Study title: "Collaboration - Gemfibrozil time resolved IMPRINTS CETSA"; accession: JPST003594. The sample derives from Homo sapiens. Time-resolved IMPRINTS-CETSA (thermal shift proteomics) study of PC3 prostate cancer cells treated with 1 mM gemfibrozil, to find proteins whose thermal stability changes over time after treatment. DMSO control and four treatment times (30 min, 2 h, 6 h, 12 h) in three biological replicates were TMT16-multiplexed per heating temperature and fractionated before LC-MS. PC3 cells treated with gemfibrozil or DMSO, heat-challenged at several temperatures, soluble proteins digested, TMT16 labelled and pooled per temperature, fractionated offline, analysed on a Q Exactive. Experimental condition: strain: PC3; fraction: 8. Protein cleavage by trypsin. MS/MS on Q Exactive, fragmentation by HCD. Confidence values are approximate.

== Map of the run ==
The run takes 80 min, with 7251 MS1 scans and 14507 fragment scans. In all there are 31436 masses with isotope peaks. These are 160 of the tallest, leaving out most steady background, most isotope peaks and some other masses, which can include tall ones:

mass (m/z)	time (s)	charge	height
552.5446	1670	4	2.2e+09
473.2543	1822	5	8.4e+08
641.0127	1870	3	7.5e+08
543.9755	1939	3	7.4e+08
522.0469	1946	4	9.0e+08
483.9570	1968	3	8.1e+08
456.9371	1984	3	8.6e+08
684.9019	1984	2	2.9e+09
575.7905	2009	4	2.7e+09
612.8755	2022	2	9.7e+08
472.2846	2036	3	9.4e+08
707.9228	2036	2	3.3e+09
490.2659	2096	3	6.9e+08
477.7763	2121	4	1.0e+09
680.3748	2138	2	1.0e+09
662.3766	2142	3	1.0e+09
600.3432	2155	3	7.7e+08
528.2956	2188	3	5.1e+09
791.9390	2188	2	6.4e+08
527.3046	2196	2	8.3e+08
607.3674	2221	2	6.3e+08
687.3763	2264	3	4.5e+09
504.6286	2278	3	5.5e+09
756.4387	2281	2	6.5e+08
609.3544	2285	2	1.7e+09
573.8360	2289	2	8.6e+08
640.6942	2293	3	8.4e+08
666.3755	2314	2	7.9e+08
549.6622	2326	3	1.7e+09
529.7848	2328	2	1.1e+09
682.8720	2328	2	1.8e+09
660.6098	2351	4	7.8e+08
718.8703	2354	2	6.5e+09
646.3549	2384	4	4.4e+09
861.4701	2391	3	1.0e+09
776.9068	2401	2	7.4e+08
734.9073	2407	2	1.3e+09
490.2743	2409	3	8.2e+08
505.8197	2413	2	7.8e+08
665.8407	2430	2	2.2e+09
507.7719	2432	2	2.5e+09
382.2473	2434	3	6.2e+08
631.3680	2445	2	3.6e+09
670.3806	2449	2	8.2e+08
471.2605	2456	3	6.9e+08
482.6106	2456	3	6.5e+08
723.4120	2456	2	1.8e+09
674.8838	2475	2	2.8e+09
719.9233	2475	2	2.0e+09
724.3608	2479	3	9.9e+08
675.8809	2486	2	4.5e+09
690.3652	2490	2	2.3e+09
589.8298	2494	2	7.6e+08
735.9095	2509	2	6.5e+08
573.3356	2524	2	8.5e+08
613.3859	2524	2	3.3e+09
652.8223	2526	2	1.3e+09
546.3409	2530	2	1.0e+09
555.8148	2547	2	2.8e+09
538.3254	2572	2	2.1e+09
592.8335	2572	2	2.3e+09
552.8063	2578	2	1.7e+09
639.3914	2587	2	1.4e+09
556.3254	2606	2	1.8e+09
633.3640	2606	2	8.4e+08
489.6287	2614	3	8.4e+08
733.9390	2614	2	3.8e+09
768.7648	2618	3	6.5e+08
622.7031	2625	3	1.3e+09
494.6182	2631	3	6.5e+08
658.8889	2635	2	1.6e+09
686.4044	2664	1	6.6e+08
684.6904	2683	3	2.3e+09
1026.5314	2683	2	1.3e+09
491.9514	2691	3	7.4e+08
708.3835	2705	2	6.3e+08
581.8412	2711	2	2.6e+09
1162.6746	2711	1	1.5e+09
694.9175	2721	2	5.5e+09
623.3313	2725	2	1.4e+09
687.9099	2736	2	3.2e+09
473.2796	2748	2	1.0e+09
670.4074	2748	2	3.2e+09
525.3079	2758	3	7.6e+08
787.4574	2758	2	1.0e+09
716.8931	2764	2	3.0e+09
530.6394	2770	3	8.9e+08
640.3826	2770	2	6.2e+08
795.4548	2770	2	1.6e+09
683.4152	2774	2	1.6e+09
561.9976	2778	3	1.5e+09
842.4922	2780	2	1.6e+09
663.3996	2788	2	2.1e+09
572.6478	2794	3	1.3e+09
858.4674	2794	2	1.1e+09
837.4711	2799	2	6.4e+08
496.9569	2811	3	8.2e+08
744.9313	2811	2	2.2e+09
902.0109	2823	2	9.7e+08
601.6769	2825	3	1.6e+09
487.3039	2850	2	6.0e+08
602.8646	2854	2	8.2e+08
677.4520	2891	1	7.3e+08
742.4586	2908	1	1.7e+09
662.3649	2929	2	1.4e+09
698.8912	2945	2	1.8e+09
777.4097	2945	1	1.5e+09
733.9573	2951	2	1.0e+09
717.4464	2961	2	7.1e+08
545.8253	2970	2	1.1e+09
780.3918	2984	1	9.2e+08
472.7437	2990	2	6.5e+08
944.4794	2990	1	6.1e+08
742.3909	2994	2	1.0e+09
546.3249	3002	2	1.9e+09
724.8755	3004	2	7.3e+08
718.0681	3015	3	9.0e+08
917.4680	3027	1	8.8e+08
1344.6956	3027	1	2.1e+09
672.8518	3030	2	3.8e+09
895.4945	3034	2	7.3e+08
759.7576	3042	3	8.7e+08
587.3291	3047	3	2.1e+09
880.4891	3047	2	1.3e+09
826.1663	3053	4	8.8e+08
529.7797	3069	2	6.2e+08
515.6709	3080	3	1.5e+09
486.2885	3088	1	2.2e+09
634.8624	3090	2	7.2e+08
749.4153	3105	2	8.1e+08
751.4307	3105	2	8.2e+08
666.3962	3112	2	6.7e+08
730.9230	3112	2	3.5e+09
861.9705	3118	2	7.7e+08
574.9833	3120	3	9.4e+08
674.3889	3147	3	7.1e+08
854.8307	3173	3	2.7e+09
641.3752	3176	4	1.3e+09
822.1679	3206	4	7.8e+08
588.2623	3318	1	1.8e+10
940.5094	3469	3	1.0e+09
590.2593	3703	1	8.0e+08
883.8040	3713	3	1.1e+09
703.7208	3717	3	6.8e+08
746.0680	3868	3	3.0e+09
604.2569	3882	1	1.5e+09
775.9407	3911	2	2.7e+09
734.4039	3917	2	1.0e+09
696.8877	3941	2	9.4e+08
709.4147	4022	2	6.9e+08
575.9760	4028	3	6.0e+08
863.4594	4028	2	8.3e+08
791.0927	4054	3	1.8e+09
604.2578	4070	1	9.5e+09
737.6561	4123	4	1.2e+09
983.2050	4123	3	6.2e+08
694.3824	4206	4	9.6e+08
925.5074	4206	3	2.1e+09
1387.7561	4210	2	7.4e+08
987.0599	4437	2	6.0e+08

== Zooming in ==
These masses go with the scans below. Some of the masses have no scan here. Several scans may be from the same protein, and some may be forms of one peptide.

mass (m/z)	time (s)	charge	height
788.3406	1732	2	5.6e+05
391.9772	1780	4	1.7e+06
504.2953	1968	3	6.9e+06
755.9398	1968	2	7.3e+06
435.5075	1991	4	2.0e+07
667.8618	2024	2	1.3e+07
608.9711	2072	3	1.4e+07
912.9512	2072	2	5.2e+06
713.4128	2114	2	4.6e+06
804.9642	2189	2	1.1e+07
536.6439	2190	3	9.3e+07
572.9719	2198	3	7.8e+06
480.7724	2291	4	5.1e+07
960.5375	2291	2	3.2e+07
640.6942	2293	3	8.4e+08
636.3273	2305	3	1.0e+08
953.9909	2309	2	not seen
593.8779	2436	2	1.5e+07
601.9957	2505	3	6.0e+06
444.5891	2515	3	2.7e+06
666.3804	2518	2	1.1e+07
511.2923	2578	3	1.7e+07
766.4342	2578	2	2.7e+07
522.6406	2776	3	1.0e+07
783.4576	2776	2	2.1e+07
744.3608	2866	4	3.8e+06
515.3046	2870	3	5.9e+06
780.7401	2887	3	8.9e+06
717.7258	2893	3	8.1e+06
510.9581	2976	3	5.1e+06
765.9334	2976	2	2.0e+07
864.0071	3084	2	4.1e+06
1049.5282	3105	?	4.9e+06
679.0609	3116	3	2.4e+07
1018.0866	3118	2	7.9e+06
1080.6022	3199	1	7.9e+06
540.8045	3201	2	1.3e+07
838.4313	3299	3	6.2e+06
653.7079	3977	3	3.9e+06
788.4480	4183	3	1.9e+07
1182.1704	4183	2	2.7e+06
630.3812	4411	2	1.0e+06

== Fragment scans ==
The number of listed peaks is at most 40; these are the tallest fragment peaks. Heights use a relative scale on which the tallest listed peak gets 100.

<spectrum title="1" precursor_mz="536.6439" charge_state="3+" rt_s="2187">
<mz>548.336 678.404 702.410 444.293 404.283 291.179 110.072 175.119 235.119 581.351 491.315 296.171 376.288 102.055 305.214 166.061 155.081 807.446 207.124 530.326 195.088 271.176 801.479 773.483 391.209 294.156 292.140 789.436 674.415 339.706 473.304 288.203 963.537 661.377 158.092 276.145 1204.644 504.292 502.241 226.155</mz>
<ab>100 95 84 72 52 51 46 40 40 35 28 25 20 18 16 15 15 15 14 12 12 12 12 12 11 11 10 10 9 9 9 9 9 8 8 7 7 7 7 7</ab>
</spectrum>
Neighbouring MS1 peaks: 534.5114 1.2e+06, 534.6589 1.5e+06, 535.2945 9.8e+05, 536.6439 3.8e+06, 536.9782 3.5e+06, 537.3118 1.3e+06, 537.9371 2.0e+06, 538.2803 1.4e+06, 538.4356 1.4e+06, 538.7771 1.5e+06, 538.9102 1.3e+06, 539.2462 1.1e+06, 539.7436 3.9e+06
Candidate sequences:
- [TMTpro]-VSGPGVEPHGVLR: secure
What each peak is: 102.055 is immonium E, 110.072 is immonium H, 155.081 is GP internal, 158.092 is y1-NH3, 175.119 is y1, 195.088 is HG internal, 207.124 is PH-CO internal, 235.119 is PH internal, 271.176 is y2-NH3, 288.203 is y2, 291.179 is y5 2+, 292.140 is PHG internal, 294.156 is HGV internal, 305.214 is whole tag, 339.706 is y6 2+, 376.288 is a1, 391.209 is PHGV internal, 404.283 is b1, 444.293 is y4, 473.304 is b2-H2O, 491.315 is b2, 504.292 is PHGVL internal, 530.326 is b3-H2O, 548.336 is b3, 581.351 is y5, 661.377 is y6-NH3, 674.415 is a5, 678.404 is y6, 702.410 is b5, 773.483 is a6, 789.436 is y7-H2O, 801.479 is b6, 807.446 is y7, 963.537 is y9, 1204.644 is y12

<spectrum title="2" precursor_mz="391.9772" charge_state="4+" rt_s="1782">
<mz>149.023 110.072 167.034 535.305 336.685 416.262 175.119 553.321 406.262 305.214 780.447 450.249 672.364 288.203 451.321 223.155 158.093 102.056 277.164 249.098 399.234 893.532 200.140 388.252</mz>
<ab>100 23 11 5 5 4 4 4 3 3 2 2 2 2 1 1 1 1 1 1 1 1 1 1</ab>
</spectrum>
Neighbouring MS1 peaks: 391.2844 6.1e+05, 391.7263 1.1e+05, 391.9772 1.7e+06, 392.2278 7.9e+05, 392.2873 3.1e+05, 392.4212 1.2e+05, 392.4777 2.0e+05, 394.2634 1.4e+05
Candidate sequences:
- [TMTpro]-TEHINIHQLR: secure
What each peak is: 102.056 is immonium E, 110.072 is immonium H, 158.093 is y1-NH3, 175.119 is y1, 277.164 is y4 2+, 288.203 is y2, 305.214 is whole tag, 336.685 is b3 2+, 399.234 is y3-NH3, 406.262 is b1, 416.262 is y3, 450.249 is b5 2+, 535.305 is b2, 553.321 is y4, 672.364 is b3, 780.447 is y6, 893.532 is y7

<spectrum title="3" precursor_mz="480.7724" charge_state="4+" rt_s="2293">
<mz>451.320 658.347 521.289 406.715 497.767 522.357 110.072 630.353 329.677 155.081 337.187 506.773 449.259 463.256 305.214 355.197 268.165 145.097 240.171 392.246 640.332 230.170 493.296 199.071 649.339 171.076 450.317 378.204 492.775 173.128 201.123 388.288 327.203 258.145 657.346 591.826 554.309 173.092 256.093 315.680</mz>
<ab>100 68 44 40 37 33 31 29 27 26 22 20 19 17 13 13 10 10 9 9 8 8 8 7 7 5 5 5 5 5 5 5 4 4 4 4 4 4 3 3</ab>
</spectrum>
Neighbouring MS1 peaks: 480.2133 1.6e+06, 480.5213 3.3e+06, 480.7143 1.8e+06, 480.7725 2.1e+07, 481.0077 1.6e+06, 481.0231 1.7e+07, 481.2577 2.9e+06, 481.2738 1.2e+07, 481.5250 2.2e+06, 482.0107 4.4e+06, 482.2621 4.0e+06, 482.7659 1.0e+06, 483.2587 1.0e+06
Candidate sequences:
- [TMTpro]-SEHPGLSIGDTAK[TMTpro]: secure
What each peak is: 110.072 is immonium H, 145.097 is TA-CO internal, 155.081 is PG internal, 173.092 is TA internal, 173.128 is LS-CO internal, 201.123 is LS internal, 258.145 is GLS internal, 268.165 is PGL internal, 305.214 is whole tag, 329.677 is b3 2+, 355.197 is PGLS internal, 378.204 is b4 2+, 392.246 is b1, 406.715 is b5 2+, 451.320 is y1, 463.256 is b6 2+, 493.296 is a2, 497.767 is b7-H2O 2+, 506.773 is b7 2+, 521.289 is b2, 522.357 is y2, 554.309 is b8-H2O 2+, 591.826 is b9 2+, 630.353 is a3, 640.332 is b3-H2O, 649.339 is b10 2+, 658.347 is b3

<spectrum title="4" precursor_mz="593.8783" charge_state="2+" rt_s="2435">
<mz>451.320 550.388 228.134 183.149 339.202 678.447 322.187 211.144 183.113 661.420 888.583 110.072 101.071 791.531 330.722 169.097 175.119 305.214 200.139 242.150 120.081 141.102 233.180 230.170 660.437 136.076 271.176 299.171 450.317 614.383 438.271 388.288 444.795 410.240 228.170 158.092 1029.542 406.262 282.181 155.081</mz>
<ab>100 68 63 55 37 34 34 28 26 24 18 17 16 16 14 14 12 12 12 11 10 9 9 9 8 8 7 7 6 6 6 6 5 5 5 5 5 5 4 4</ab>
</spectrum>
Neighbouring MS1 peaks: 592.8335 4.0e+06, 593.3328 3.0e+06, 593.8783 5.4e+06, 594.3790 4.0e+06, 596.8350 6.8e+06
Candidate sequences:
- AGVAPLQVK[TMTpro]: secure
What each peak is: 101.071 is a2, 141.102 is AP-CO internal, 169.097 is AP internal, 183.149 is PL-CO internal, 200.139 is a3, 211.144 is PL internal, 228.134 is b3, 242.150 is LQ internal, 271.176 is a4, 282.181 is APL internal, 299.171 is b4, 305.214 is whole tag, 339.202 is PLQ internal, 410.240 is APLQ internal, 438.271 is PLQV internal, 444.795 is y5 2+, 451.320 is y1, 550.388 is y2, 660.437 is y3-H2O, 661.420 is y3-NH3, 678.447 is y3, 791.531 is y4, 888.583 is y5

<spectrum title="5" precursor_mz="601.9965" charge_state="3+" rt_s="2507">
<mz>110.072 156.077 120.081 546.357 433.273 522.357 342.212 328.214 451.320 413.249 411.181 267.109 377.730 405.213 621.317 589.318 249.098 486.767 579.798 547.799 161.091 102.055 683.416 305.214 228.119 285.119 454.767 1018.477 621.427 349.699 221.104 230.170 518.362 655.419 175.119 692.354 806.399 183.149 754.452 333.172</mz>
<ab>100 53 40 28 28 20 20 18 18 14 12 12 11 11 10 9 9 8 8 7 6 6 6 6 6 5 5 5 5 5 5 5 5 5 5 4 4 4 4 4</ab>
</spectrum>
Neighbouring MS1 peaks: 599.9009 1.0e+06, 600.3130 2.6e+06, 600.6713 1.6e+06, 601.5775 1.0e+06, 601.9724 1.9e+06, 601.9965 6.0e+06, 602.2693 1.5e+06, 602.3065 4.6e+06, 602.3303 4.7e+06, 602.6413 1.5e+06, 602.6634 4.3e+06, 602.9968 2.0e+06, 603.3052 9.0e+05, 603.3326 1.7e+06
Candidate sequences:
- C[Carbamidomethyl]LHPLANETFVAK[TMTpro]: secure
What each peak is: 102.055 is immonium E, 110.072 is immonium H, 120.081 is immonium F, 305.214 is whole tag, 411.181 is b3, 451.320 is y1, 522.357 is y2, 621.317 is b5, 621.427 is y3, 692.354 is b6, 806.399 is b7, 1018.477 is b9-H2O

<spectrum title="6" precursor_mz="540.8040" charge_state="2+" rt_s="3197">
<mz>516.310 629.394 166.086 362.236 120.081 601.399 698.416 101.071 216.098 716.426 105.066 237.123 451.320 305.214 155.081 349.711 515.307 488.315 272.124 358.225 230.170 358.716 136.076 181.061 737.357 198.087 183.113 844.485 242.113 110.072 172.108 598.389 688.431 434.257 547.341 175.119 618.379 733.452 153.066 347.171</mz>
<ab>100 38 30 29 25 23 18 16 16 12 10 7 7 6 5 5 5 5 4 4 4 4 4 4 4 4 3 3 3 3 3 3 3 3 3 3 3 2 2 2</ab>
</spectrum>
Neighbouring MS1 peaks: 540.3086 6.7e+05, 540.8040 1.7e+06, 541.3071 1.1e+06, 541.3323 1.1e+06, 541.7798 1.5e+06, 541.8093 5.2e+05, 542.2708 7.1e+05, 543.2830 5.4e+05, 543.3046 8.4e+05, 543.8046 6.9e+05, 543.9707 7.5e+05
Candidate sequences:
- [TMTpro]-GPGLSQAF: secure
What each peak is: 101.071 is immonium Q, 120.081 is immonium F, 155.081 is PG internal, 166.086 is y1, 198.087 is SQ-H2O internal, 216.098 is SQ internal, 237.123 is y2, 305.214 is whole tag, 347.171 is y3-H2O, 362.236 is b1, 488.315 is a3, 516.310 is b3, 601.399 is a4, 629.394 is b4, 688.431 is a5, 698.416 is b5-H2O, 716.426 is b5, 844.485 is b6

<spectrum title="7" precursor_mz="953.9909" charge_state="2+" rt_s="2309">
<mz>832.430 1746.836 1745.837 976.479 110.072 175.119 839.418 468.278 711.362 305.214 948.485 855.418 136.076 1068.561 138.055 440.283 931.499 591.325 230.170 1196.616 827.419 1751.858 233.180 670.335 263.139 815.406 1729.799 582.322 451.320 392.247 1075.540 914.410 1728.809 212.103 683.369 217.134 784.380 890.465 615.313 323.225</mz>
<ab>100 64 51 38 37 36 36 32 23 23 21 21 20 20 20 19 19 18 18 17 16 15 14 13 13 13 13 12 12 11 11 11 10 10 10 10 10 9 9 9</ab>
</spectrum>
Candidate sequences:
- [TMTpro]-YNEQHVPGSPFTAR: secure
What each peak is: 110.072 is immonium H, 136.076 is immonium Y, 175.119 is y1, 305.214 is whole tag, 440.283 is a1, 468.278 is b1, 582.322 is b2, 591.325 is y5, 615.313 is b8 2+, 683.369 is a3, 711.362 is b3, 815.406 is y8-NH3, 832.430 is y8, 839.418 is b4, 931.499 is y9, 948.485 is a5, 976.479 is b5, 1068.561 is y10, 1075.540 is b6, 1196.616 is y11

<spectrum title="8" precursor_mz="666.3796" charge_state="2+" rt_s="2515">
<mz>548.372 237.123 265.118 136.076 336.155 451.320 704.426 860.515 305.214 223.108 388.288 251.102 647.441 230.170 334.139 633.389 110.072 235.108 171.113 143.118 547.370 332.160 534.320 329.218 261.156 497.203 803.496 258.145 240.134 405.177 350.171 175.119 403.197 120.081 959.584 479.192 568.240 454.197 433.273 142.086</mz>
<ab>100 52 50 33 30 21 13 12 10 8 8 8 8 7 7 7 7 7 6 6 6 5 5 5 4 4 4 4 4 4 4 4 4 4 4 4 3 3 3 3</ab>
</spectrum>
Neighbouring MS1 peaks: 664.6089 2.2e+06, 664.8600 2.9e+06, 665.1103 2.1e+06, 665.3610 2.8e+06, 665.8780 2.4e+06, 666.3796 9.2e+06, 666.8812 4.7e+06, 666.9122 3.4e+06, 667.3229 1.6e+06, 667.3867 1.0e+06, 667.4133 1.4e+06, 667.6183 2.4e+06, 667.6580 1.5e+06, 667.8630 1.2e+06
Candidate sequences:
- TYAVSYVPK[TMTpro]: secure
What each peak is: 136.076 is immonium Y, 143.118 is AV-CO internal, 171.113 is AV internal, 223.108 is SY-CO internal, 235.108 is YA internal, 237.123 is a2, 240.134 is AVS-H2O internal, 251.102 is SY internal, 258.145 is AVS internal, 265.118 is b2, 305.214 is whole tag, 332.160 is VSY-H2O internal, 336.155 is b3, 350.171 is VSY internal, 451.320 is y1, 534.320 is y7 2+, 548.372 is y2, 647.441 is y3

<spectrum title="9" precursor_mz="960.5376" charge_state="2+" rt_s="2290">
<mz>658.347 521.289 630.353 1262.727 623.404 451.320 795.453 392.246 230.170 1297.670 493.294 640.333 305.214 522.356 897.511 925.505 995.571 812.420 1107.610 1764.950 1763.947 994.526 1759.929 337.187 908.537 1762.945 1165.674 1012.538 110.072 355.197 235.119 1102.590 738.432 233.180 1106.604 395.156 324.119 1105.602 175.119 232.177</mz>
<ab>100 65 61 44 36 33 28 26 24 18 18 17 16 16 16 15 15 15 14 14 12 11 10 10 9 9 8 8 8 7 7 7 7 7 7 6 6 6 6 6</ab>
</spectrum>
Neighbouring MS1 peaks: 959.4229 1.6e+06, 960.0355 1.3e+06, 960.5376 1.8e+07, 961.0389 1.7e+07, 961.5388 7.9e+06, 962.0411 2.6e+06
Same neutral mass as scan 3, in a different charge state and at about the same time. Recurring here: that scan's b1, b2, b3, y1 and y2.
Candidate sequences:
- [TMTpro]-SEHPGLSIGDTAK[TMTpro]: secure
What each peak is: 110.072 is immonium H, 235.119 is HP internal, 305.214 is whole tag, 355.197 is PGLS internal, 392.246 is b1, 451.320 is y1, 493.294 is a2, 521.289 is b2, 522.356 is y2, 623.404 is y3, 630.353 is a3, 640.333 is b3-H2O, 658.347 is b3, 738.432 is y4, 795.453 is y5, 812.420 is b5, 897.511 is a6, 908.537 is y6, 925.505 is b6, 994.526 is b7-H2O, 995.571 is y7, 1012.538 is b7, 1107.610 is b8-H2O, 1165.674 is y9, 1262.727 is y10, 1297.670 is b10

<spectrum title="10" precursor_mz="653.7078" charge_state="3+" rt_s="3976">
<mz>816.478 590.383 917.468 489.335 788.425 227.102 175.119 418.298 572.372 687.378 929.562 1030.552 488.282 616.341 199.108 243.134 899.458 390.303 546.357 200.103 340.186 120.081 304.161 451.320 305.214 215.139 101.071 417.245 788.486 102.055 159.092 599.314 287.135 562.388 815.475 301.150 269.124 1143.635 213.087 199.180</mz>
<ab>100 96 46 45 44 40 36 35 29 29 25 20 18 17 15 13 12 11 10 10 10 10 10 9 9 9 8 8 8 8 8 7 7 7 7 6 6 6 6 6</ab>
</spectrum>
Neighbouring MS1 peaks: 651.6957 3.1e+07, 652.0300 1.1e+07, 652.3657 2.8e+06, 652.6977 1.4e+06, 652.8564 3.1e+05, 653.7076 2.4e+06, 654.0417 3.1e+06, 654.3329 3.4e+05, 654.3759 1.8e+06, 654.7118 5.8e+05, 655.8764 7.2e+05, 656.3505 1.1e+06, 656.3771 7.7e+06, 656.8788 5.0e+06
Candidate sequences:
- [TMTpro]-LATPELLETAQALER: secure
What each peak is: 101.071 is immonium Q, 102.055 is immonium E, 175.119 is y1, 199.108 is TP internal, 200.103 is AQ internal, 215.139 is EL-CO internal, 227.102 is PE internal, 243.134 is EL internal, 287.135 is y2-NH3, 301.150 is TAQ internal, 304.161 is y2, 305.214 is whole tag, 340.186 is PEL internal, 390.303 is a1, 417.245 is y3, 418.298 is b1, 488.282 is y4, 489.335 is b2, 562.388 is a3, 572.372 is b3-H2O, 590.383 is b3, 599.314 is y5-NH3, 616.341 is y5, 687.378 is y6, 788.425 is y7, 788.486 is a5, 816.478 is b5, 899.458 is y8-H2O, 917.468 is y8, 929.562 is b6, 1030.552 is y9, 1143.635 is y10

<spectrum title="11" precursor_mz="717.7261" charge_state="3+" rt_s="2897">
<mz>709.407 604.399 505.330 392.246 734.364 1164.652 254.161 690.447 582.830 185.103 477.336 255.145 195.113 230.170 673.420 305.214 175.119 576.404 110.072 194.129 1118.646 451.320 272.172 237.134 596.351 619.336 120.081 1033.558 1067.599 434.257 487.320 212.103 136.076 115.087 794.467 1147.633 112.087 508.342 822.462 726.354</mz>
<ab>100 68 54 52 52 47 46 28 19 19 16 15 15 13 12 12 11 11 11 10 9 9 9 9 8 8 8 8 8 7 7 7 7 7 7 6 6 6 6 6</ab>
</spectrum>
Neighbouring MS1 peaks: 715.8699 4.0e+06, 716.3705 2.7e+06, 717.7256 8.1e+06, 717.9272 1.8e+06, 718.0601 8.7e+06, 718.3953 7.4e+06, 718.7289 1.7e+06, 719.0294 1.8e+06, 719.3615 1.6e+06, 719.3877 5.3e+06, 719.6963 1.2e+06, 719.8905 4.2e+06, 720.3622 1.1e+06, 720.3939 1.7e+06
Candidate sequences:
- [TMTpro]-ENADPRPPVQFPNLPR: secure
What each peak is: 112.087 is immonium R-NH3, 120.081 is immonium F, 175.119 is y1, 254.161 is y2-H2O, 255.145 is y2-NH3, 272.172 is y2, 305.214 is whole tag, 434.257 is b1, 582.830 is y10 2+, 596.351 is y5, 619.336 is b3, 709.407 is y12 2+, 734.364 is b4, 1067.599 is y9, 1147.633 is y10-NH3, 1164.652 is y10

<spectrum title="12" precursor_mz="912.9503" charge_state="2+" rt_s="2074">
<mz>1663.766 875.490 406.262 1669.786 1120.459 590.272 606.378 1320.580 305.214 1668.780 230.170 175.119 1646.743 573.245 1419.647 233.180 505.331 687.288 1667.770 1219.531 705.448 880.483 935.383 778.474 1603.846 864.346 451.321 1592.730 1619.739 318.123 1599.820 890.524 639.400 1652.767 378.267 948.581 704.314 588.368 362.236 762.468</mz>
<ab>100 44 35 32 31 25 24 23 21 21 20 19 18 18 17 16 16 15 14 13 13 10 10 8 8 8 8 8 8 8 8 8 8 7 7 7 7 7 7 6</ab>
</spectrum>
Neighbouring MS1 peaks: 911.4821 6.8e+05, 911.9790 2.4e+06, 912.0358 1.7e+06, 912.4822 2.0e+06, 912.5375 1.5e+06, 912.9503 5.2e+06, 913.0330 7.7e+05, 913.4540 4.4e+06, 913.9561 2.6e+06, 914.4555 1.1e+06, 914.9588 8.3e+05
Candidate sequences:
- [TMTpro]-TVTVGQAC[Carbamidomethyl]NPSAC[Carbamidomethyl]R: secure
What each peak is: 175.119 is y1, 305.214 is whole tag, 318.123 is y2-NH3, 378.267 is a1, 406.262 is b1, 505.331 is b2, 573.245 is y5-NH3, 588.368 is b3-H2O, 590.272 is y5, 606.378 is b3, 687.288 is y6-NH3, 704.314 is y6, 705.448 is b4, 762.468 is b5, 864.346 is y7, 890.524 is b6, 935.383 is y8, 1120.459 is y10, 1219.531 is y11, 1320.580 is y12, 1419.647 is y13

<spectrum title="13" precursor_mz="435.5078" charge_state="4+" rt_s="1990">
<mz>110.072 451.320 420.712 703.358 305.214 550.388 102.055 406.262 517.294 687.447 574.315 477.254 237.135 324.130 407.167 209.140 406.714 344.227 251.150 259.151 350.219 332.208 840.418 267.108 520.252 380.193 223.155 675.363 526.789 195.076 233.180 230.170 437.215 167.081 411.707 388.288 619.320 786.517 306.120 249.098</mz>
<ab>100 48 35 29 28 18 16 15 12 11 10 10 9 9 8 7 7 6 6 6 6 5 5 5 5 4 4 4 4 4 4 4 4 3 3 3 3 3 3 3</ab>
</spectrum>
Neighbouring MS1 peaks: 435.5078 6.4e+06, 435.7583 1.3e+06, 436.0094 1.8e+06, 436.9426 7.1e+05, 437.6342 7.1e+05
Candidate sequences:
- [TMTpro]-ET[Dehydrated]GEHLVHVK[TMTpro]: favoured
- [TMTpro]-E[Dehydrated]TGEHLVHVK[TMTpro]: outside chance
The doubt is over which residue is modified.
What each peak is under the best match: 102.055 is immonium E, 110.072 is immonium H, 209.140 is VH-CO internal, 223.155 is HL-CO internal, 237.135 is VH internal, 249.098 is EH-H2O internal, 251.150 is HL internal, 267.108 is EH internal, 305.214 is whole tag, 306.120 is GEH-H2O internal, 324.130 is GEH internal, 344.227 is y3 2+, 350.219 is HLV internal, 380.193 is EHL internal, 406.262 is a1, 407.167 is T[Dehydrated]GEH internal, 411.707 is b5-H2O 2+, 420.712 is b5 2+, 437.215 is GEHL internal, 451.320 is y1, 477.254 is b6 2+, 517.294 is b2, 526.789 is b7 2+, 550.388 is y2, 574.315 is b3, 675.363 is a4, 687.447 is y3, 703.358 is b4, 786.517 is y4, 840.418 is b5

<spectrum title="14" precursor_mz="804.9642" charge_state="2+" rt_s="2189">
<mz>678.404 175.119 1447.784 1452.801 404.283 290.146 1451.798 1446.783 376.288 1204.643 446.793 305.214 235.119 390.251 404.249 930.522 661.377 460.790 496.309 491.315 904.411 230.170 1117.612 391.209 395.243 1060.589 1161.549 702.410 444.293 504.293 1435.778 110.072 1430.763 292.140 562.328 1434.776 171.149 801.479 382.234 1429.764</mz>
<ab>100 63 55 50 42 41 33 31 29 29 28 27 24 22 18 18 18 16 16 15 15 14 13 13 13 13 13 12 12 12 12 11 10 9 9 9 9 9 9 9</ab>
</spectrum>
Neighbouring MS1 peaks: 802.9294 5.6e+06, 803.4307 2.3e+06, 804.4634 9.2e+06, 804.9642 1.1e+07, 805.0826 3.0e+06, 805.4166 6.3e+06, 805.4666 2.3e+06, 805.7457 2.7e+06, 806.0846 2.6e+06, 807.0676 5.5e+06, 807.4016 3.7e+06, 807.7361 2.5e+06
Candidate sequences:
- [TMTpro]-VSGPGVEPHGVLR isolated at M+1: secure
What each peak is: 110.072 is immonium H, 175.119 is y1, 235.119 is PH internal, 292.140 is PHG internal, 305.214 is whole tag, 376.288 is a1, 391.209 is PHGV internal, 404.283 is b1, 444.293 is y4, 491.315 is b2, 504.293 is PHGVL internal, 661.377 is y6-NH3, 678.404 is y6, 702.410 is b5, 801.479 is b6, 930.522 is b7, 1060.589 is y10, 1117.612 is y11, 1204.643 is y12

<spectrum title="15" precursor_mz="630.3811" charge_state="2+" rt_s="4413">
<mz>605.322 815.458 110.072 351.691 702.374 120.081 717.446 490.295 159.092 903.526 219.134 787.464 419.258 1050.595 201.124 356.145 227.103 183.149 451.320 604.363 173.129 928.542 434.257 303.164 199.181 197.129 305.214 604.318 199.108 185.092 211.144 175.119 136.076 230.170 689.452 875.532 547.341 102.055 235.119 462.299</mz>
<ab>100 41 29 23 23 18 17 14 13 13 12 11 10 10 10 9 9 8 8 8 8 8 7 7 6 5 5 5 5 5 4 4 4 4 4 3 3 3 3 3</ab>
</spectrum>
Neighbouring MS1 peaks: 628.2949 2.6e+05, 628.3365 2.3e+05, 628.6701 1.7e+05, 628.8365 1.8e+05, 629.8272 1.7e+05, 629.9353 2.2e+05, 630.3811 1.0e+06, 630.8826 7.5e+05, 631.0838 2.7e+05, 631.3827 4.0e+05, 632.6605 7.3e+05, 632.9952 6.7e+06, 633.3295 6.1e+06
Candidate sequences:
- [TMTpro]-NADPILISL: secure
What each peak is: 183.149 is PI-CO internal, 201.124 is y2-H2O, 211.144 is PI internal, 219.134 is y2, 305.214 is whole tag, 419.258 is b1, 462.299 is a2, 490.295 is b2, 605.322 is b3, 702.374 is b4, 787.464 is a5, 815.458 is b5, 928.542 is b6

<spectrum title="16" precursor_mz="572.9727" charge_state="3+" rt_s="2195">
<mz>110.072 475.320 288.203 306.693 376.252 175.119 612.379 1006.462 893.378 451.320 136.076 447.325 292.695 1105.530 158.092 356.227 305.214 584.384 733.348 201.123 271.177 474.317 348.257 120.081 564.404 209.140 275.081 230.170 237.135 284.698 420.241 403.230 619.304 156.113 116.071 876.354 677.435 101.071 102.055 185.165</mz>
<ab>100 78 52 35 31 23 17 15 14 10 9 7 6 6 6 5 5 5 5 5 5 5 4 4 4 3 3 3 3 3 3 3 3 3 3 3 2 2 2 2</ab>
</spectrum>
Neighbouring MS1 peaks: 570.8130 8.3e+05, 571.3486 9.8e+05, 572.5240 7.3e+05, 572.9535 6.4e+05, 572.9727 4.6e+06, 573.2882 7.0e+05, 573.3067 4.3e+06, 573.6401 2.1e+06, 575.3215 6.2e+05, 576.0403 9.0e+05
Candidate sequences:
- [TMTpro]-AVHVLC[Carbamidomethyl]NSEDIR: secure
What each peak is: 102.055 is immonium E, 110.072 is immonium H, 158.092 is y1-NH3, 175.119 is y1, 209.140 is VH-CO internal, 237.135 is VH internal, 271.177 is y2-NH3, 275.081 is C[Carbamidomethyl]N internal, 288.203 is y2, 305.214 is whole tag, 306.693 is b3 2+, 348.257 is a1, 356.227 is b4 2+, 376.252 is b1, 403.230 is y3, 447.325 is a2, 475.320 is b2, 584.384 is a3, 612.379 is b3, 619.304 is y5, 733.348 is y6, 876.354 is y7-NH3, 893.378 is y7, 1006.462 is y8, 1105.530 is y9

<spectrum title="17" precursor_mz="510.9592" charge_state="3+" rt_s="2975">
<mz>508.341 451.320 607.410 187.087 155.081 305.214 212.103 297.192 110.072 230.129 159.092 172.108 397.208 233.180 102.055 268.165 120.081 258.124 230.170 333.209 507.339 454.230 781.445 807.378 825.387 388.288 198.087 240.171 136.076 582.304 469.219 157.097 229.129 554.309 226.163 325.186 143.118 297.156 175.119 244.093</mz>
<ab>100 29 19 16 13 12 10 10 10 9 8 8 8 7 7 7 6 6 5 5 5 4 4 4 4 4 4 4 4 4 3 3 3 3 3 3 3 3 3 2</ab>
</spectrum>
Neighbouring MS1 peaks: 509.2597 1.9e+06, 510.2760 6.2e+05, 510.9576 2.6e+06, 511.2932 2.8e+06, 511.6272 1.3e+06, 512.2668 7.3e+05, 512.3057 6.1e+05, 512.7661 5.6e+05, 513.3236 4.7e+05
Candidate sequences:
- AWGPGLEGGVVGK[TMTpro]: secure
What each peak is: 102.055 is immonium E, 155.081 is GP internal, 157.097 is GV internal, 159.092 is immonium W, 212.103 is GPG internal, 226.163 is y1 2+, 230.129 is a2, 244.093 is EGG internal, 258.124 is b2, 268.165 is PGL internal, 305.214 is whole tag, 325.186 is GPGL internal, 397.208 is PGLE internal, 451.320 is y1, 454.230 is PGLEG internal, 469.219 is b5, 508.341 is y2, 554.309 is a6, 582.304 is b6, 607.410 is y3, 807.378 is b9-H2O, 825.387 is b9

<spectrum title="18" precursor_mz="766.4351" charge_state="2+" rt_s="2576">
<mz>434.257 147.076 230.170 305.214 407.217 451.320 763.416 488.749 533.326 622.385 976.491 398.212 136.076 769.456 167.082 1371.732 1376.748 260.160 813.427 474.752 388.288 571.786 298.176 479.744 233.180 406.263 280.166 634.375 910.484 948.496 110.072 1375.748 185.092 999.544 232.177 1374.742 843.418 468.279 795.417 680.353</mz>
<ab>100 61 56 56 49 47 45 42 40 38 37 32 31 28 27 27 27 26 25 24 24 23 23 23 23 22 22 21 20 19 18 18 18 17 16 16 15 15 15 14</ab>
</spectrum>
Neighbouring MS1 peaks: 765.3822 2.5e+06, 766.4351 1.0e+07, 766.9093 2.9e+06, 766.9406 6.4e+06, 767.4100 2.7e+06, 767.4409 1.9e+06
Candidate sequences:
- [TMTpro]-EVTEFGNK[TMTpro]: secure
What each peak is: 305.214 is whole tag, 406.263 is a1, 434.257 is b1, 451.320 is y1, 533.326 is b2, 622.385 is y3, 634.375 is b3, 763.416 is b4, 769.456 is y4, 910.484 is b5, 999.544 is y6

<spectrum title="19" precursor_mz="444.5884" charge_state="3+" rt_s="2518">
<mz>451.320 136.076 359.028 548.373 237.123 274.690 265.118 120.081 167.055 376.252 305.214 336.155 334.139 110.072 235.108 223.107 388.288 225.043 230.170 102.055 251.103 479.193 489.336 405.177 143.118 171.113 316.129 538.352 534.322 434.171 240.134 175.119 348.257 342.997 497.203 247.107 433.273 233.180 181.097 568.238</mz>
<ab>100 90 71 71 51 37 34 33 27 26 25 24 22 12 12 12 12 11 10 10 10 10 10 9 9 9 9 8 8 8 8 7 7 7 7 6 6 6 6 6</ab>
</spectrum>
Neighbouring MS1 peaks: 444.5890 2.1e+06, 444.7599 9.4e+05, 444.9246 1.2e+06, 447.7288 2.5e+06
Same neutral mass as scan 8, at another charge and at about the same time. Recurring here: scan 8's b2, b3, y1, y2 and y7 2+.
Candidate sequences:
- TYAVSYVPK[TMTpro]: probable
What each peak is: 136.076 is immonium Y, 143.118 is AV-CO internal, 171.113 is AV internal, 223.107 is SY-CO internal, 235.108 is YA internal, 237.123 is a2, 247.107 is b2-H2O, 251.103 is SY internal, 265.118 is b2, 274.690 is y2 2+, 305.214 is whole tag, 336.155 is b3, 451.320 is y1, 534.322 is y7 2+, 548.373 is y2

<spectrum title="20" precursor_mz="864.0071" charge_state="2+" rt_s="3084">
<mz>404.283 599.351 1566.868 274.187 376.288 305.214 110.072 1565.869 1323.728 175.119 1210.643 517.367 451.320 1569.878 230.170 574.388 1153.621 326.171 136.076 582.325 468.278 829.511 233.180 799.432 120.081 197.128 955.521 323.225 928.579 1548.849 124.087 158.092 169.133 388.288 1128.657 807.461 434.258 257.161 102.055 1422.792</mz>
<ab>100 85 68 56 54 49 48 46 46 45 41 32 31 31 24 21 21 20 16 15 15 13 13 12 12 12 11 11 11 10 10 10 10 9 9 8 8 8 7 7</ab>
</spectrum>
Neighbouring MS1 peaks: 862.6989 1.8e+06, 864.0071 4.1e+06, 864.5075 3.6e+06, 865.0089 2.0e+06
Candidate sequences:
- [TMTpro]-VLGPTGVAEPVEVR: secure
What each peak is: 102.055 is immonium E, 158.092 is y1-NH3, 169.133 is PV-CO internal, 175.119 is y1, 197.128 is PV internal, 257.161 is y2-NH3, 274.187 is y2, 305.214 is whole tag, 326.171 is EPV internal, 376.288 is a1, 404.283 is b1, 517.367 is b2, 574.388 is b3, 582.325 is y5-NH3, 599.351 is y5, 799.432 is y7, 829.511 is b6, 928.579 is b7, 955.521 is y9, 1128.657 is b9, 1153.621 is y11, 1210.643 is y12, 1323.728 is y13

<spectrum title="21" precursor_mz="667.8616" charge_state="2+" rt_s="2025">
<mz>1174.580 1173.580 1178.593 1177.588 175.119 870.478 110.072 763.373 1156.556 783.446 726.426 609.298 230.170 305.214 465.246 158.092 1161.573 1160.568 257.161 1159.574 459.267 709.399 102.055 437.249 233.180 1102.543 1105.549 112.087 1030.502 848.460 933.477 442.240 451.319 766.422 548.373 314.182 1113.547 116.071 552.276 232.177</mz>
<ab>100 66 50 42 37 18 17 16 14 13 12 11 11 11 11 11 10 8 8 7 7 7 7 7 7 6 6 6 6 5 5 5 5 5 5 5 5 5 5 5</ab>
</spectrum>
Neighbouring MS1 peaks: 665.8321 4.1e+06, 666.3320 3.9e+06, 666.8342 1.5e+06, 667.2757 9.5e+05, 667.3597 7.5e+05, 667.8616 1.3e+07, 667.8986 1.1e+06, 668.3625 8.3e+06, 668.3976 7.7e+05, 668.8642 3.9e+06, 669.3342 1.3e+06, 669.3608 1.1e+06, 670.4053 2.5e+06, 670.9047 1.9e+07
Candidate sequences:
- [TMTpro]-C[Carbamidomethyl]SGPGLGAGVR: secure
What each peak is: 112.087 is immonium R-NH3, 158.092 is y1-NH3, 175.119 is y1, 257.161 is y2-NH3, 305.214 is whole tag, 314.182 is y3-NH3, 437.249 is a1, 442.240 is y5-NH3, 459.267 is y5, 465.246 is b1, 552.276 is b2, 609.298 is b3, 709.399 is y8-NH3, 726.426 is y8, 763.373 is b5, 766.422 is y9-NH3, 783.446 is y9, 870.478 is y10, 933.477 is b7

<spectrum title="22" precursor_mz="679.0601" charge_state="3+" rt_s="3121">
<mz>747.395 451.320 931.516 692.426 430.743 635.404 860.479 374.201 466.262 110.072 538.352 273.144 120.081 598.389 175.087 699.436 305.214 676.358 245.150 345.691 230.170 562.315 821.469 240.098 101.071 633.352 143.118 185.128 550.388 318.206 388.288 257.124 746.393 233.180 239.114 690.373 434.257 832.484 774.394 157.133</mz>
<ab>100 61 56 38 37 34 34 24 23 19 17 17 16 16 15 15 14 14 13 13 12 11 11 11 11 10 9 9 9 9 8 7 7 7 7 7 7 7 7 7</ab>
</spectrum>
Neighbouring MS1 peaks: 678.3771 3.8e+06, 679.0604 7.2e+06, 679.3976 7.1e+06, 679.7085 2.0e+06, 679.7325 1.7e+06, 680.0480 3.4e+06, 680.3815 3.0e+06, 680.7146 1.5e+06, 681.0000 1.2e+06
Candidate sequences:
- [TMTpro]-EAGAGGLAIAVEGPSK[TMTpro]: secure
What each peak is: 157.133 is LA-CO internal, 185.128 is LA internal, 257.124 is AGAG internal, 305.214 is whole tag, 318.206 is y3 2+, 434.257 is b1, 451.320 is y1, 538.352 is y2, 562.315 is b3, 633.352 is b4, 635.404 is y3, 690.373 is b5, 692.426 is y4, 747.395 is b6, 821.469 is y5, 832.484 is a7, 860.479 is b7, 931.516 is b8

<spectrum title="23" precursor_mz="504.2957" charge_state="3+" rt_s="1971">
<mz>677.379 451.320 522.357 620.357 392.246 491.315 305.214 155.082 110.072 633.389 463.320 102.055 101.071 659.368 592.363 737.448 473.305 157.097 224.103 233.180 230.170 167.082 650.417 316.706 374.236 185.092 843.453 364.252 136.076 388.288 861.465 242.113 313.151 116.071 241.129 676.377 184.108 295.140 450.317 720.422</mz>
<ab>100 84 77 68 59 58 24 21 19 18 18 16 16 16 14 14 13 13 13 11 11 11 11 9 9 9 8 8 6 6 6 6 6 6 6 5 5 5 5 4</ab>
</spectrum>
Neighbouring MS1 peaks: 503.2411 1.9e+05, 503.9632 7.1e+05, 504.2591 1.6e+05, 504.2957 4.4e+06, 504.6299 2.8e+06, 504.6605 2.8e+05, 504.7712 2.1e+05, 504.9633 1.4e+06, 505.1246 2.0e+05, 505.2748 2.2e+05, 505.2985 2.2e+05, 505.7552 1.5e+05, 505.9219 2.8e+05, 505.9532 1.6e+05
Candidate sequences:
- [TMTpro]-SVEGPSQAK[TMTpro]: secure
What each peak is: 101.071 is immonium Q, 102.055 is immonium E, 155.082 is GP internal, 157.097 is PS-CO internal, 167.082 is PS-H2O internal, 185.092 is PS internal, 224.103 is GPS-H2O internal, 242.113 is GPS internal, 295.140 is PSQ-H2O internal, 305.214 is whole tag, 313.151 is PSQ internal, 364.252 is a1, 392.246 is b1, 451.320 is y1, 463.320 is a2, 473.305 is b2-H2O, 491.315 is b2, 522.357 is y2, 592.363 is a3, 620.357 is b3, 633.389 is y3-NH3, 650.417 is y3, 659.368 is b4-H2O, 677.379 is b4, 720.422 is y4-NH3, 737.448 is y4, 843.453 is b6-H2O, 861.465 is b6

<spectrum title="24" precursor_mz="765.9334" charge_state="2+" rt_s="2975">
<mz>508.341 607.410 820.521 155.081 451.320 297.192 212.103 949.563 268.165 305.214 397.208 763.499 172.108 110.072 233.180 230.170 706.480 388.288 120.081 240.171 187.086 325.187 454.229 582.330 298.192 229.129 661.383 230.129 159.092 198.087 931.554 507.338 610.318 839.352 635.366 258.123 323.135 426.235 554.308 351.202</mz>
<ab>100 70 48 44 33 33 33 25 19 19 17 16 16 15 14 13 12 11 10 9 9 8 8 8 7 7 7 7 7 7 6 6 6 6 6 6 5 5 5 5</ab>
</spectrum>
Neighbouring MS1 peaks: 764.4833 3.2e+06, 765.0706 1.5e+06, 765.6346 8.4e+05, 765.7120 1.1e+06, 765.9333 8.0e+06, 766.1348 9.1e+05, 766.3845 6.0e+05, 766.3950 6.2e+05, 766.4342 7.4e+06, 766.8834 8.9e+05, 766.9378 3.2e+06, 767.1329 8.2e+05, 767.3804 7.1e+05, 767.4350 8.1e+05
Same neutral mass as scan 17, at another charge and at about the same time. Recurring here: that scan's b2, y1, y2 and y3.
Candidate sequences:
- AWGPGLEGGVVGK[TMTpro]: secure
What each peak is: 155.081 is GP internal, 159.092 is immonium W, 212.103 is GPG internal, 230.129 is a2, 258.123 is b2, 268.165 is PGL internal, 305.214 is whole tag, 325.187 is GPGL internal, 397.208 is PGLE internal, 451.320 is y1, 454.229 is PGLEG internal, 508.341 is y2, 607.410 is y3, 706.480 is y4, 763.499 is y5, 820.521 is y6, 931.554 is y7-H2O, 949.563 is y7

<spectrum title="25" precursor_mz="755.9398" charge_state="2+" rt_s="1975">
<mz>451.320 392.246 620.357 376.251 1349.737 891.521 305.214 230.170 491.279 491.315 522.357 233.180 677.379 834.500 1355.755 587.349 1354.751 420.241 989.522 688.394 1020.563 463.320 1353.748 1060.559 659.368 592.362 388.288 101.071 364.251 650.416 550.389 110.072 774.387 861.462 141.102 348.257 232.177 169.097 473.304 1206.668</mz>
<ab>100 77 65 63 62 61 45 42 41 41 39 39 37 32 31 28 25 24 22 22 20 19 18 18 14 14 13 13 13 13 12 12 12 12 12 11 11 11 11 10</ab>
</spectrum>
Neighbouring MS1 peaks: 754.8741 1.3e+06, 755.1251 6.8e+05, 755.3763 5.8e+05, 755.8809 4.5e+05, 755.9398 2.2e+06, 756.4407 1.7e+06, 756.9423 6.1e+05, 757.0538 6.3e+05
Same neutral mass as scan 23, in a different charge state and at about the same time. Recurring here: scan 23's b1, b2, b3, b4, b6, y1, y2 and y3.
Candidate sequences:
- [TMTpro]-SVEGPSQAK[TMTpro]: secure
What each peak is: 101.071 is immonium Q, 305.214 is whole tag, 364.251 is a1, 392.246 is b1, 451.320 is y1, 463.320 is a2, 473.304 is b2-H2O, 491.315 is b2, 522.357 is y2, 592.362 is a3, 620.357 is b3, 650.416 is y3, 659.368 is b4-H2O, 677.379 is b4, 834.500 is y5, 861.462 is b6, 891.521 is y6, 989.522 is b7, 1020.563 is y7, 1060.559 is b8

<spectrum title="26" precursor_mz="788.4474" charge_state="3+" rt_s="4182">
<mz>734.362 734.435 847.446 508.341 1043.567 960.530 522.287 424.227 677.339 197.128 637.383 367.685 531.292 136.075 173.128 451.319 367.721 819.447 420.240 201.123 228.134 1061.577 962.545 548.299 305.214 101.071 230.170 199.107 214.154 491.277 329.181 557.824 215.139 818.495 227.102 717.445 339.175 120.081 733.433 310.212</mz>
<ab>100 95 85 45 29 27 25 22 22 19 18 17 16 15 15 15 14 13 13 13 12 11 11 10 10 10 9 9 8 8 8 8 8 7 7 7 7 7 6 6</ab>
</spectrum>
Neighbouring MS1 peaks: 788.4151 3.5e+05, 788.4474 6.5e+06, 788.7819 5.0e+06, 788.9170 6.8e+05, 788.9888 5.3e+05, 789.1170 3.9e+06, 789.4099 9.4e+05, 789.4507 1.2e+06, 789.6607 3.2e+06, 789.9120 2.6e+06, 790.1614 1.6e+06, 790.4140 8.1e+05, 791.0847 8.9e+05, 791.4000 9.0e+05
Candidate sequences:
- [TMTpro]-DAGEGLLTVQILDPEGK[TMTpro]: secure
What each peak is: 101.071 is immonium Q, 173.128 is TV-CO internal, 197.128 is LT-H2O internal, 199.107 is PE-CO internal, 201.123 is TV internal, 215.139 is LT internal, 227.102 is PE internal, 228.134 is VQ internal, 305.214 is whole tag, 329.181 is TVQ internal, 367.721 is y4 2+, 420.240 is b1, 451.319 is y1, 491.277 is b2, 508.341 is y2, 548.299 is b3, 637.383 is y3, 677.339 is b4, 734.362 is b5, 734.435 is y4, 819.447 is a6, 847.446 is b6, 960.530 is b7, 962.545 is y6, 1043.567 is b8-H2O, 1061.577 is b8

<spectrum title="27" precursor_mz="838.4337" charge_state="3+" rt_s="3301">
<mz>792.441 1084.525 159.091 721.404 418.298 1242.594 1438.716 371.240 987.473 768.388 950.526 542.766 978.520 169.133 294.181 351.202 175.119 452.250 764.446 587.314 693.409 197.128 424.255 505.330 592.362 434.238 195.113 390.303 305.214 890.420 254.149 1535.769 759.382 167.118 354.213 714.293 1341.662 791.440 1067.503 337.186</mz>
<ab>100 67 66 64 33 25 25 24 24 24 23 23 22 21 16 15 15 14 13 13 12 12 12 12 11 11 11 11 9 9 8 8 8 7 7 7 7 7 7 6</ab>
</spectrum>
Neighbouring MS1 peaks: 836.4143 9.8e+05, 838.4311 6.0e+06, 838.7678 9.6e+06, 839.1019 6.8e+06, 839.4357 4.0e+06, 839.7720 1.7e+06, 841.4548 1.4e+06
Candidate sequences:
- [TMTpro]-ISSEAWPPVGTPPSSESEPVR: secure
What each peak is: 159.091 is immonium W, 167.118 is PP-CO internal, 169.133 is PV-CO internal, 175.119 is y1, 195.113 is PP internal, 197.128 is PV internal, 254.149 is PVG internal, 294.181 is PPV internal, 305.214 is whole tag, 351.202 is PPVG internal, 354.213 is y3-NH3, 371.240 is y3, 390.303 is a1, 418.298 is b1, 452.250 is PPVGT internal, 505.330 is b2, 542.766 is y10 2+, 587.314 is y5, 592.362 is b3, 693.409 is a4, 721.404 is b4, 759.382 is y15-H2O 2+, 764.446 is a5, 768.388 is y15 2+, 792.441 is b5, 890.420 is y8, 950.526 is a6, 978.520 is b6, 987.473 is y9, 1067.503 is y10-NH3, 1084.525 is y10, 1242.594 is y12, 1341.662 is y13, 1438.716 is y14, 1535.769 is y15

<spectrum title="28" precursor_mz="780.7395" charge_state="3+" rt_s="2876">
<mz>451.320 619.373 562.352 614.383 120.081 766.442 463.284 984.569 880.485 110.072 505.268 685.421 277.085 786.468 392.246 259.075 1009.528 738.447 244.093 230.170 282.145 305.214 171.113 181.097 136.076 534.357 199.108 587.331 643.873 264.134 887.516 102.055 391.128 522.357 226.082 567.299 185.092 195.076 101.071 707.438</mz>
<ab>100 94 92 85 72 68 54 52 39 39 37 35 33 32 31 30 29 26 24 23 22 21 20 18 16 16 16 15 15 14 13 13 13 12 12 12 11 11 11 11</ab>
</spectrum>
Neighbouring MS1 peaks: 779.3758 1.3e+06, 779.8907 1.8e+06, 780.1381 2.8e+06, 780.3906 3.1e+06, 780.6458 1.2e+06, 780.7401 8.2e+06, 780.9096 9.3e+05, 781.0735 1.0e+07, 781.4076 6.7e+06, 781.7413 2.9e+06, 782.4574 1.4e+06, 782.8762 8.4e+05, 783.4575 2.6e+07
Candidate sequences:
- [TMTpro]-SAVGFNEM[Oxidation]EAPTTAYK[TMTpro]: secure
What each peak is: 102.055 is immonium E, 120.081 is immonium F, 136.076 is immonium Y, 171.113 is AV internal, 181.097 is PT-H2O internal, 199.108 is PT internal, 226.082 is NE-H2O internal, 244.093 is NE internal, 259.075 is EM[Oxidation]-H2O internal, 277.085 is EM[Oxidation] internal, 305.214 is whole tag, 391.128 is NEM[Oxidation] internal, 392.246 is b1, 451.320 is y1, 463.284 is b2, 534.357 is a3, 562.352 is b3, 614.383 is y2, 619.373 is b4, 685.421 is y3, 738.447 is a5, 766.442 is b5, 786.468 is y4, 880.485 is b6, 887.516 is y5, 984.569 is y6, 1009.528 is b7

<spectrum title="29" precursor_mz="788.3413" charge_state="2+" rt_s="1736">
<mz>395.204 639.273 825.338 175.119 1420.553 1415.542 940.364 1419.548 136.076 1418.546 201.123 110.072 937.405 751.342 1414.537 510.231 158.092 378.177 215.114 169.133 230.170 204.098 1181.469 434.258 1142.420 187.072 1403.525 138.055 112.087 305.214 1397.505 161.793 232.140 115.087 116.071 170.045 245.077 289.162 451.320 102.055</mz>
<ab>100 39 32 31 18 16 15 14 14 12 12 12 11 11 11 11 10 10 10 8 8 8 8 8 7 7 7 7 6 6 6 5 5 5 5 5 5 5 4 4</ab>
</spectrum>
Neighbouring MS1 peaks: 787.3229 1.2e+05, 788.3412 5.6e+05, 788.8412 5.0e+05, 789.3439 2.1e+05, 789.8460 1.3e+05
Candidate sequences:
- [TMTpro]-ESDDADEDYGR: secure
What each peak is: 102.055 is immonium E, 112.087 is immonium R-NH3, 136.076 is immonium Y, 158.092 is y1-NH3, 175.119 is y1, 187.072 is DA internal, 215.114 is y2-NH3, 232.140 is y2, 245.077 is DE internal, 305.214 is whole tag, 378.177 is y3-NH3, 395.204 is y3, 434.258 is b1, 510.231 is y4, 639.273 is y5, 751.342 is b4, 825.338 is y7, 937.405 is b6, 940.364 is y8, 1142.420 is y10, 1181.469 is b8

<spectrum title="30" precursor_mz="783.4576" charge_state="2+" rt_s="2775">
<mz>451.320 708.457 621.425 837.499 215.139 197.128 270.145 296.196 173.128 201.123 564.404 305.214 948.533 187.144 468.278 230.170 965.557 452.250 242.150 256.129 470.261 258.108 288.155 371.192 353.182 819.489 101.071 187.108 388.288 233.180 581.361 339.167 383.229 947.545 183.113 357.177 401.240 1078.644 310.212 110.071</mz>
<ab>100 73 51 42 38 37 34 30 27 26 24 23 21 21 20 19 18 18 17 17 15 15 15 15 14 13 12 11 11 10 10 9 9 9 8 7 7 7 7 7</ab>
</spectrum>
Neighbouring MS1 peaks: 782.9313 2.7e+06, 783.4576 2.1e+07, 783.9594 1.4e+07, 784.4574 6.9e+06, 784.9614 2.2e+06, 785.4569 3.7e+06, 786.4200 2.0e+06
Candidate sequences:
- LTVSSLQESGLK[TMTpro]: secure
What each peak is: 101.071 is immonium Q, 173.128 is TV-CO internal, 183.113 is TV-H2O internal, 187.108 is VS internal, 187.144 is a2, 197.128 is b2-H2O, 201.123 is TV internal, 215.139 is b2, 242.150 is LQ internal, 258.108 is QE internal, 270.145 is TVS-H2O internal, 288.155 is TVS internal, 296.196 is b3-H2O, 305.214 is whole tag, 353.182 is LQE-H2O internal, 371.192 is LQE internal, 383.229 is b4-H2O, 401.240 is b4, 451.320 is y1, 470.261 is b5-H2O, 564.404 is y2, 621.425 is y3, 708.457 is y4, 819.489 is y5-H2O, 837.499 is y5, 947.545 is y6-H2O, 948.533 is y6-NH3, 965.557 is y6, 1078.644 is y7

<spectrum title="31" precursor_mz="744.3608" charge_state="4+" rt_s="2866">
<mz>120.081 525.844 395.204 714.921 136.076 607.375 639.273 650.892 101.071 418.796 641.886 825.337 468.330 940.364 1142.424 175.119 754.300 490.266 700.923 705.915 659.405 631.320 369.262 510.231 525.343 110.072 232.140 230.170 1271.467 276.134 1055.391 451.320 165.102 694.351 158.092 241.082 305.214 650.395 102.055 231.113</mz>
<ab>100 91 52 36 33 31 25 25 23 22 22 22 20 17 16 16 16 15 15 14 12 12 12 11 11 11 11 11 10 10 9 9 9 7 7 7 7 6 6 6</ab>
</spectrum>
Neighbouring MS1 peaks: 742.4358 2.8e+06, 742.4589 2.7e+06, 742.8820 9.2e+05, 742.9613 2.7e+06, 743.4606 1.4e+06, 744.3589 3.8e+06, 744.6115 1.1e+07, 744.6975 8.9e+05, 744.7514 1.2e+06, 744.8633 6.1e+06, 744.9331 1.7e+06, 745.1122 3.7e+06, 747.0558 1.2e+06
Compared with scan 29, the neutral mass is about 1398.75 Da heavier. Shared peaks include scan 29's y1, y2, y3, y4, y5, y7, y8 and y10.
Candidate sequences:
- [TMTpro]-K[TMTpro]VVDYSQFQESDDADEDYGR: secure
What each peak is: 101.071 is immonium Q, 102.055 is immonium E, 120.081 is immonium F, 136.076 is immonium Y, 158.092 is y1-NH3, 175.119 is y1, 232.140 is y2, 276.134 is QF internal, 305.214 is whole tag, 369.262 is b1 2+, 395.204 is y3, 418.796 is b2 2+, 468.330 is b3 2+, 510.231 is y4, 525.844 is b4 2+, 607.375 is b5 2+, 639.273 is y5, 641.886 is b6-H2O 2+, 650.892 is b6 2+, 705.915 is b7-H2O 2+, 714.921 is b7 2+, 754.300 is y6, 825.337 is y7, 940.364 is y8, 1055.391 is y9, 1142.424 is y10, 1271.467 is y11

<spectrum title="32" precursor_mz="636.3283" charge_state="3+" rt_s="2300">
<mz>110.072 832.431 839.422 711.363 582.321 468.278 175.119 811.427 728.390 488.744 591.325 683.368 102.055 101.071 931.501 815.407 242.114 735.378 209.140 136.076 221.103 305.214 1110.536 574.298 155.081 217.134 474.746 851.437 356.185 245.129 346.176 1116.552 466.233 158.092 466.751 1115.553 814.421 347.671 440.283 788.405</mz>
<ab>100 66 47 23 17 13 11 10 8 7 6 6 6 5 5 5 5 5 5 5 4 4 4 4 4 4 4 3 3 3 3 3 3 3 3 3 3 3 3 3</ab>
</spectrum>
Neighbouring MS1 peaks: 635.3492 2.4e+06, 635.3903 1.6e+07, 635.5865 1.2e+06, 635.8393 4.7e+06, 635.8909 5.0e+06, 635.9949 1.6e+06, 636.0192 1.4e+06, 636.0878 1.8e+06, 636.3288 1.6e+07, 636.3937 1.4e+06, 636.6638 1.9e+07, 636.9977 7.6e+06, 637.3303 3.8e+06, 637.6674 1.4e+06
Same neutral mass as scan 7, in a different charge state and at about the same time. Shared peaks include that scan's b1, b2, b3, b4, y1, y5, y8 and y9.
Candidate sequences:
- [TMTpro]-YNEQHVPGSPFTAR: secure
What each peak is: 101.071 is immonium Q, 102.055 is immonium E, 110.072 is immonium H, 136.076 is immonium Y, 155.081 is PG internal, 158.092 is y1-NH3, 175.119 is y1, 217.134 is PF-CO internal, 242.114 is PGS internal, 245.129 is PF internal, 305.214 is whole tag, 346.176 is PFT internal, 440.283 is a1, 468.278 is b1, 488.744 is b5 2+, 574.298 is y5-NH3, 582.321 is b2, 591.325 is y5, 683.368 is a3, 711.363 is b3, 735.378 is y7, 811.427 is a4, 814.421 is y8-H2O, 815.407 is y8-NH3, 832.431 is y8, 839.422 is b4, 931.501 is y9

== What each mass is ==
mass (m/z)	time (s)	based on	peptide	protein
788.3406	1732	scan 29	[TMTpro]-ESDDADEDYGR	NUCKS1
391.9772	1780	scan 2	[TMTpro]-TEHINIHQLR	HCLS1
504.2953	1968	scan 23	[TMTpro]-SVEGPSQAK[TMTpro]	FLNA
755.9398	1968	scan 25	[TMTpro]-SVEGPSQAK[TMTpro]	FLNA
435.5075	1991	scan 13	[TMTpro]-ET[Dehydrated]GEHLVHVK[TMTpro] (site uncertain)	FLNA
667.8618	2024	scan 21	[TMTpro]-C[Carbamidomethyl]SGPGLGAGVR	FLNC
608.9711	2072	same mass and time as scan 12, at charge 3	[TMTpro]-TVTVGQAC[Carbamidomethyl]NPSAC[Carbamidomethyl]R	FLNA
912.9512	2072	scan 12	[TMTpro]-TVTVGQAC[Carbamidomethyl]NPSAC[Carbamidomethyl]R	FLNA
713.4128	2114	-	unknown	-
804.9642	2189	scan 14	[TMTpro]-VSGPGVEPHGVLR isolated at M+1	FLNC
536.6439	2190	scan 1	[TMTpro]-VSGPGVEPHGVLR	FLNC
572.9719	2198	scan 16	[TMTpro]-AVHVLC[Carbamidomethyl]NSEDIR	FLNA
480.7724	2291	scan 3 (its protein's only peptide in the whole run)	[TMTpro]-SEHPGLSIGDTAK[TMTpro]	HMGB2 (rests on one peptide)
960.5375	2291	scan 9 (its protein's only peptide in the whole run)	[TMTpro]-SEHPGLSIGDTAK[TMTpro]	HMGB2 (rests on one peptide)
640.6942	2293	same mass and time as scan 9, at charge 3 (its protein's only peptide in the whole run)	[TMTpro]-SEHPGLSIGDTAK[TMTpro]	HMGB2 (rests on one peptide)
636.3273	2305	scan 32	[TMTpro]-YNEQHVPGSPFTAR	FLNA
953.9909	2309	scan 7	[TMTpro]-YNEQHVPGSPFTAR	FLNA
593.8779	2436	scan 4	AGVAPLQVK[TMTpro]	FLNA
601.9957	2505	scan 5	C[Carbamidomethyl]LHPLANETFVAK[TMTpro]	FHL1
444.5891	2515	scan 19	TYAVSYVPK[TMTpro]	FLNC
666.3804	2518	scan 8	TYAVSYVPK[TMTpro]	FLNC
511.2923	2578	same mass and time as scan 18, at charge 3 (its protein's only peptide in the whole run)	[TMTpro]-EVTEFGNK[TMTpro]	PTGES2 (rests on one peptide)
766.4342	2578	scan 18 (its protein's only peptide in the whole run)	[TMTpro]-EVTEFGNK[TMTpro]	PTGES2 (rests on one peptide)
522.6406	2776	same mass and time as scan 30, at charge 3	LTVSSLQESGLK[TMTpro]	FLNA
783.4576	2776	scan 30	LTVSSLQESGLK[TMTpro]	FLNA
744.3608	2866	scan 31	[TMTpro]-K[TMTpro]VVDYSQFQESDDADEDYGR	NUCKS1
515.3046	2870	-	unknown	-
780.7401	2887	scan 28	[TMTpro]-SAVGFNEM[Oxidation]EAPTTAYK[TMTpro]	HCLS1
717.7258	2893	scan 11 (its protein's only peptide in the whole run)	[TMTpro]-ENADPRPPVQFPNLPR	DDI2 (rests on one peptide)
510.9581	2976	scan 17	AWGPGLEGGVVGK[TMTpro]	FLNA
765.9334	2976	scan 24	AWGPGLEGGVVGK[TMTpro]	FLNA
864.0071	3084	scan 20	[TMTpro]-VLGPTGVAEPVEVR	FLNC
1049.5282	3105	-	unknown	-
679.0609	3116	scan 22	[TMTpro]-EAGAGGLAIAVEGPSK[TMTpro]	FLNA
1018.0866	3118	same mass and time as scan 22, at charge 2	[TMTpro]-EAGAGGLAIAVEGPSK[TMTpro]	FLNA
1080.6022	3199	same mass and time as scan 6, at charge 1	[TMTpro]-GPGLSQAF	FLNC
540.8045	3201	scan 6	[TMTpro]-GPGLSQAF	FLNC
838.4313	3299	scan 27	[TMTpro]-ISSEAWPPVGTPPSSESEPVR	HCLS1
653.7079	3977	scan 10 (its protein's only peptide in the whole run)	[TMTpro]-LATPELLETAQALER	METTL13 (rests on one peptide)
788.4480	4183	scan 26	[TMTpro]-DAGEGLLTVQILDPEGK[TMTpro]	FLNC
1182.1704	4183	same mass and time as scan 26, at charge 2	[TMTpro]-DAGEGLLTVQILDPEGK[TMTpro]	FLNC
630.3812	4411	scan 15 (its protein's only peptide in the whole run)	[TMTpro]-NADPILISL	CORO1C (rests on one peptide)

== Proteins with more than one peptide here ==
- Scans 1, 6, 8, 14, 19, 20, 21 and 26: 6 peptides of Filamin-C (FLNC, Q14315). These scans cover residues 335-343, 1255-1267, 1448-1458, 1481-1494, 1568-1584 and 2642-2649 of its 2725 residues.
- Scans 2, 27 and 28: 3 peptides of Hematopoietic lineage cell-specific protein (HCLS1, P14317). These scans cover residues 49-58, 208-223 and 298-318 of its 486 residues.
- Scans 4, 7, 12, 13, 16, 17, 22, 23, 24, 25, 30 and 32: 9 peptides of Filamin-A (FLNA, P21333). These scans cover residues 471-484, 581-593, 612-620, 644-655, 1478-1486, 1938-1951, 2015-2024, 2265-2280 and 2335-2346 of its 2647 residues.
- Scans 29 and 31: 2 peptides of Nuclear ubiquitous casein and cyclin-dependent kinase substrate 1 (NUCKS1, Q9H1E3). These scans cover residues 9-28 of its 243 residues.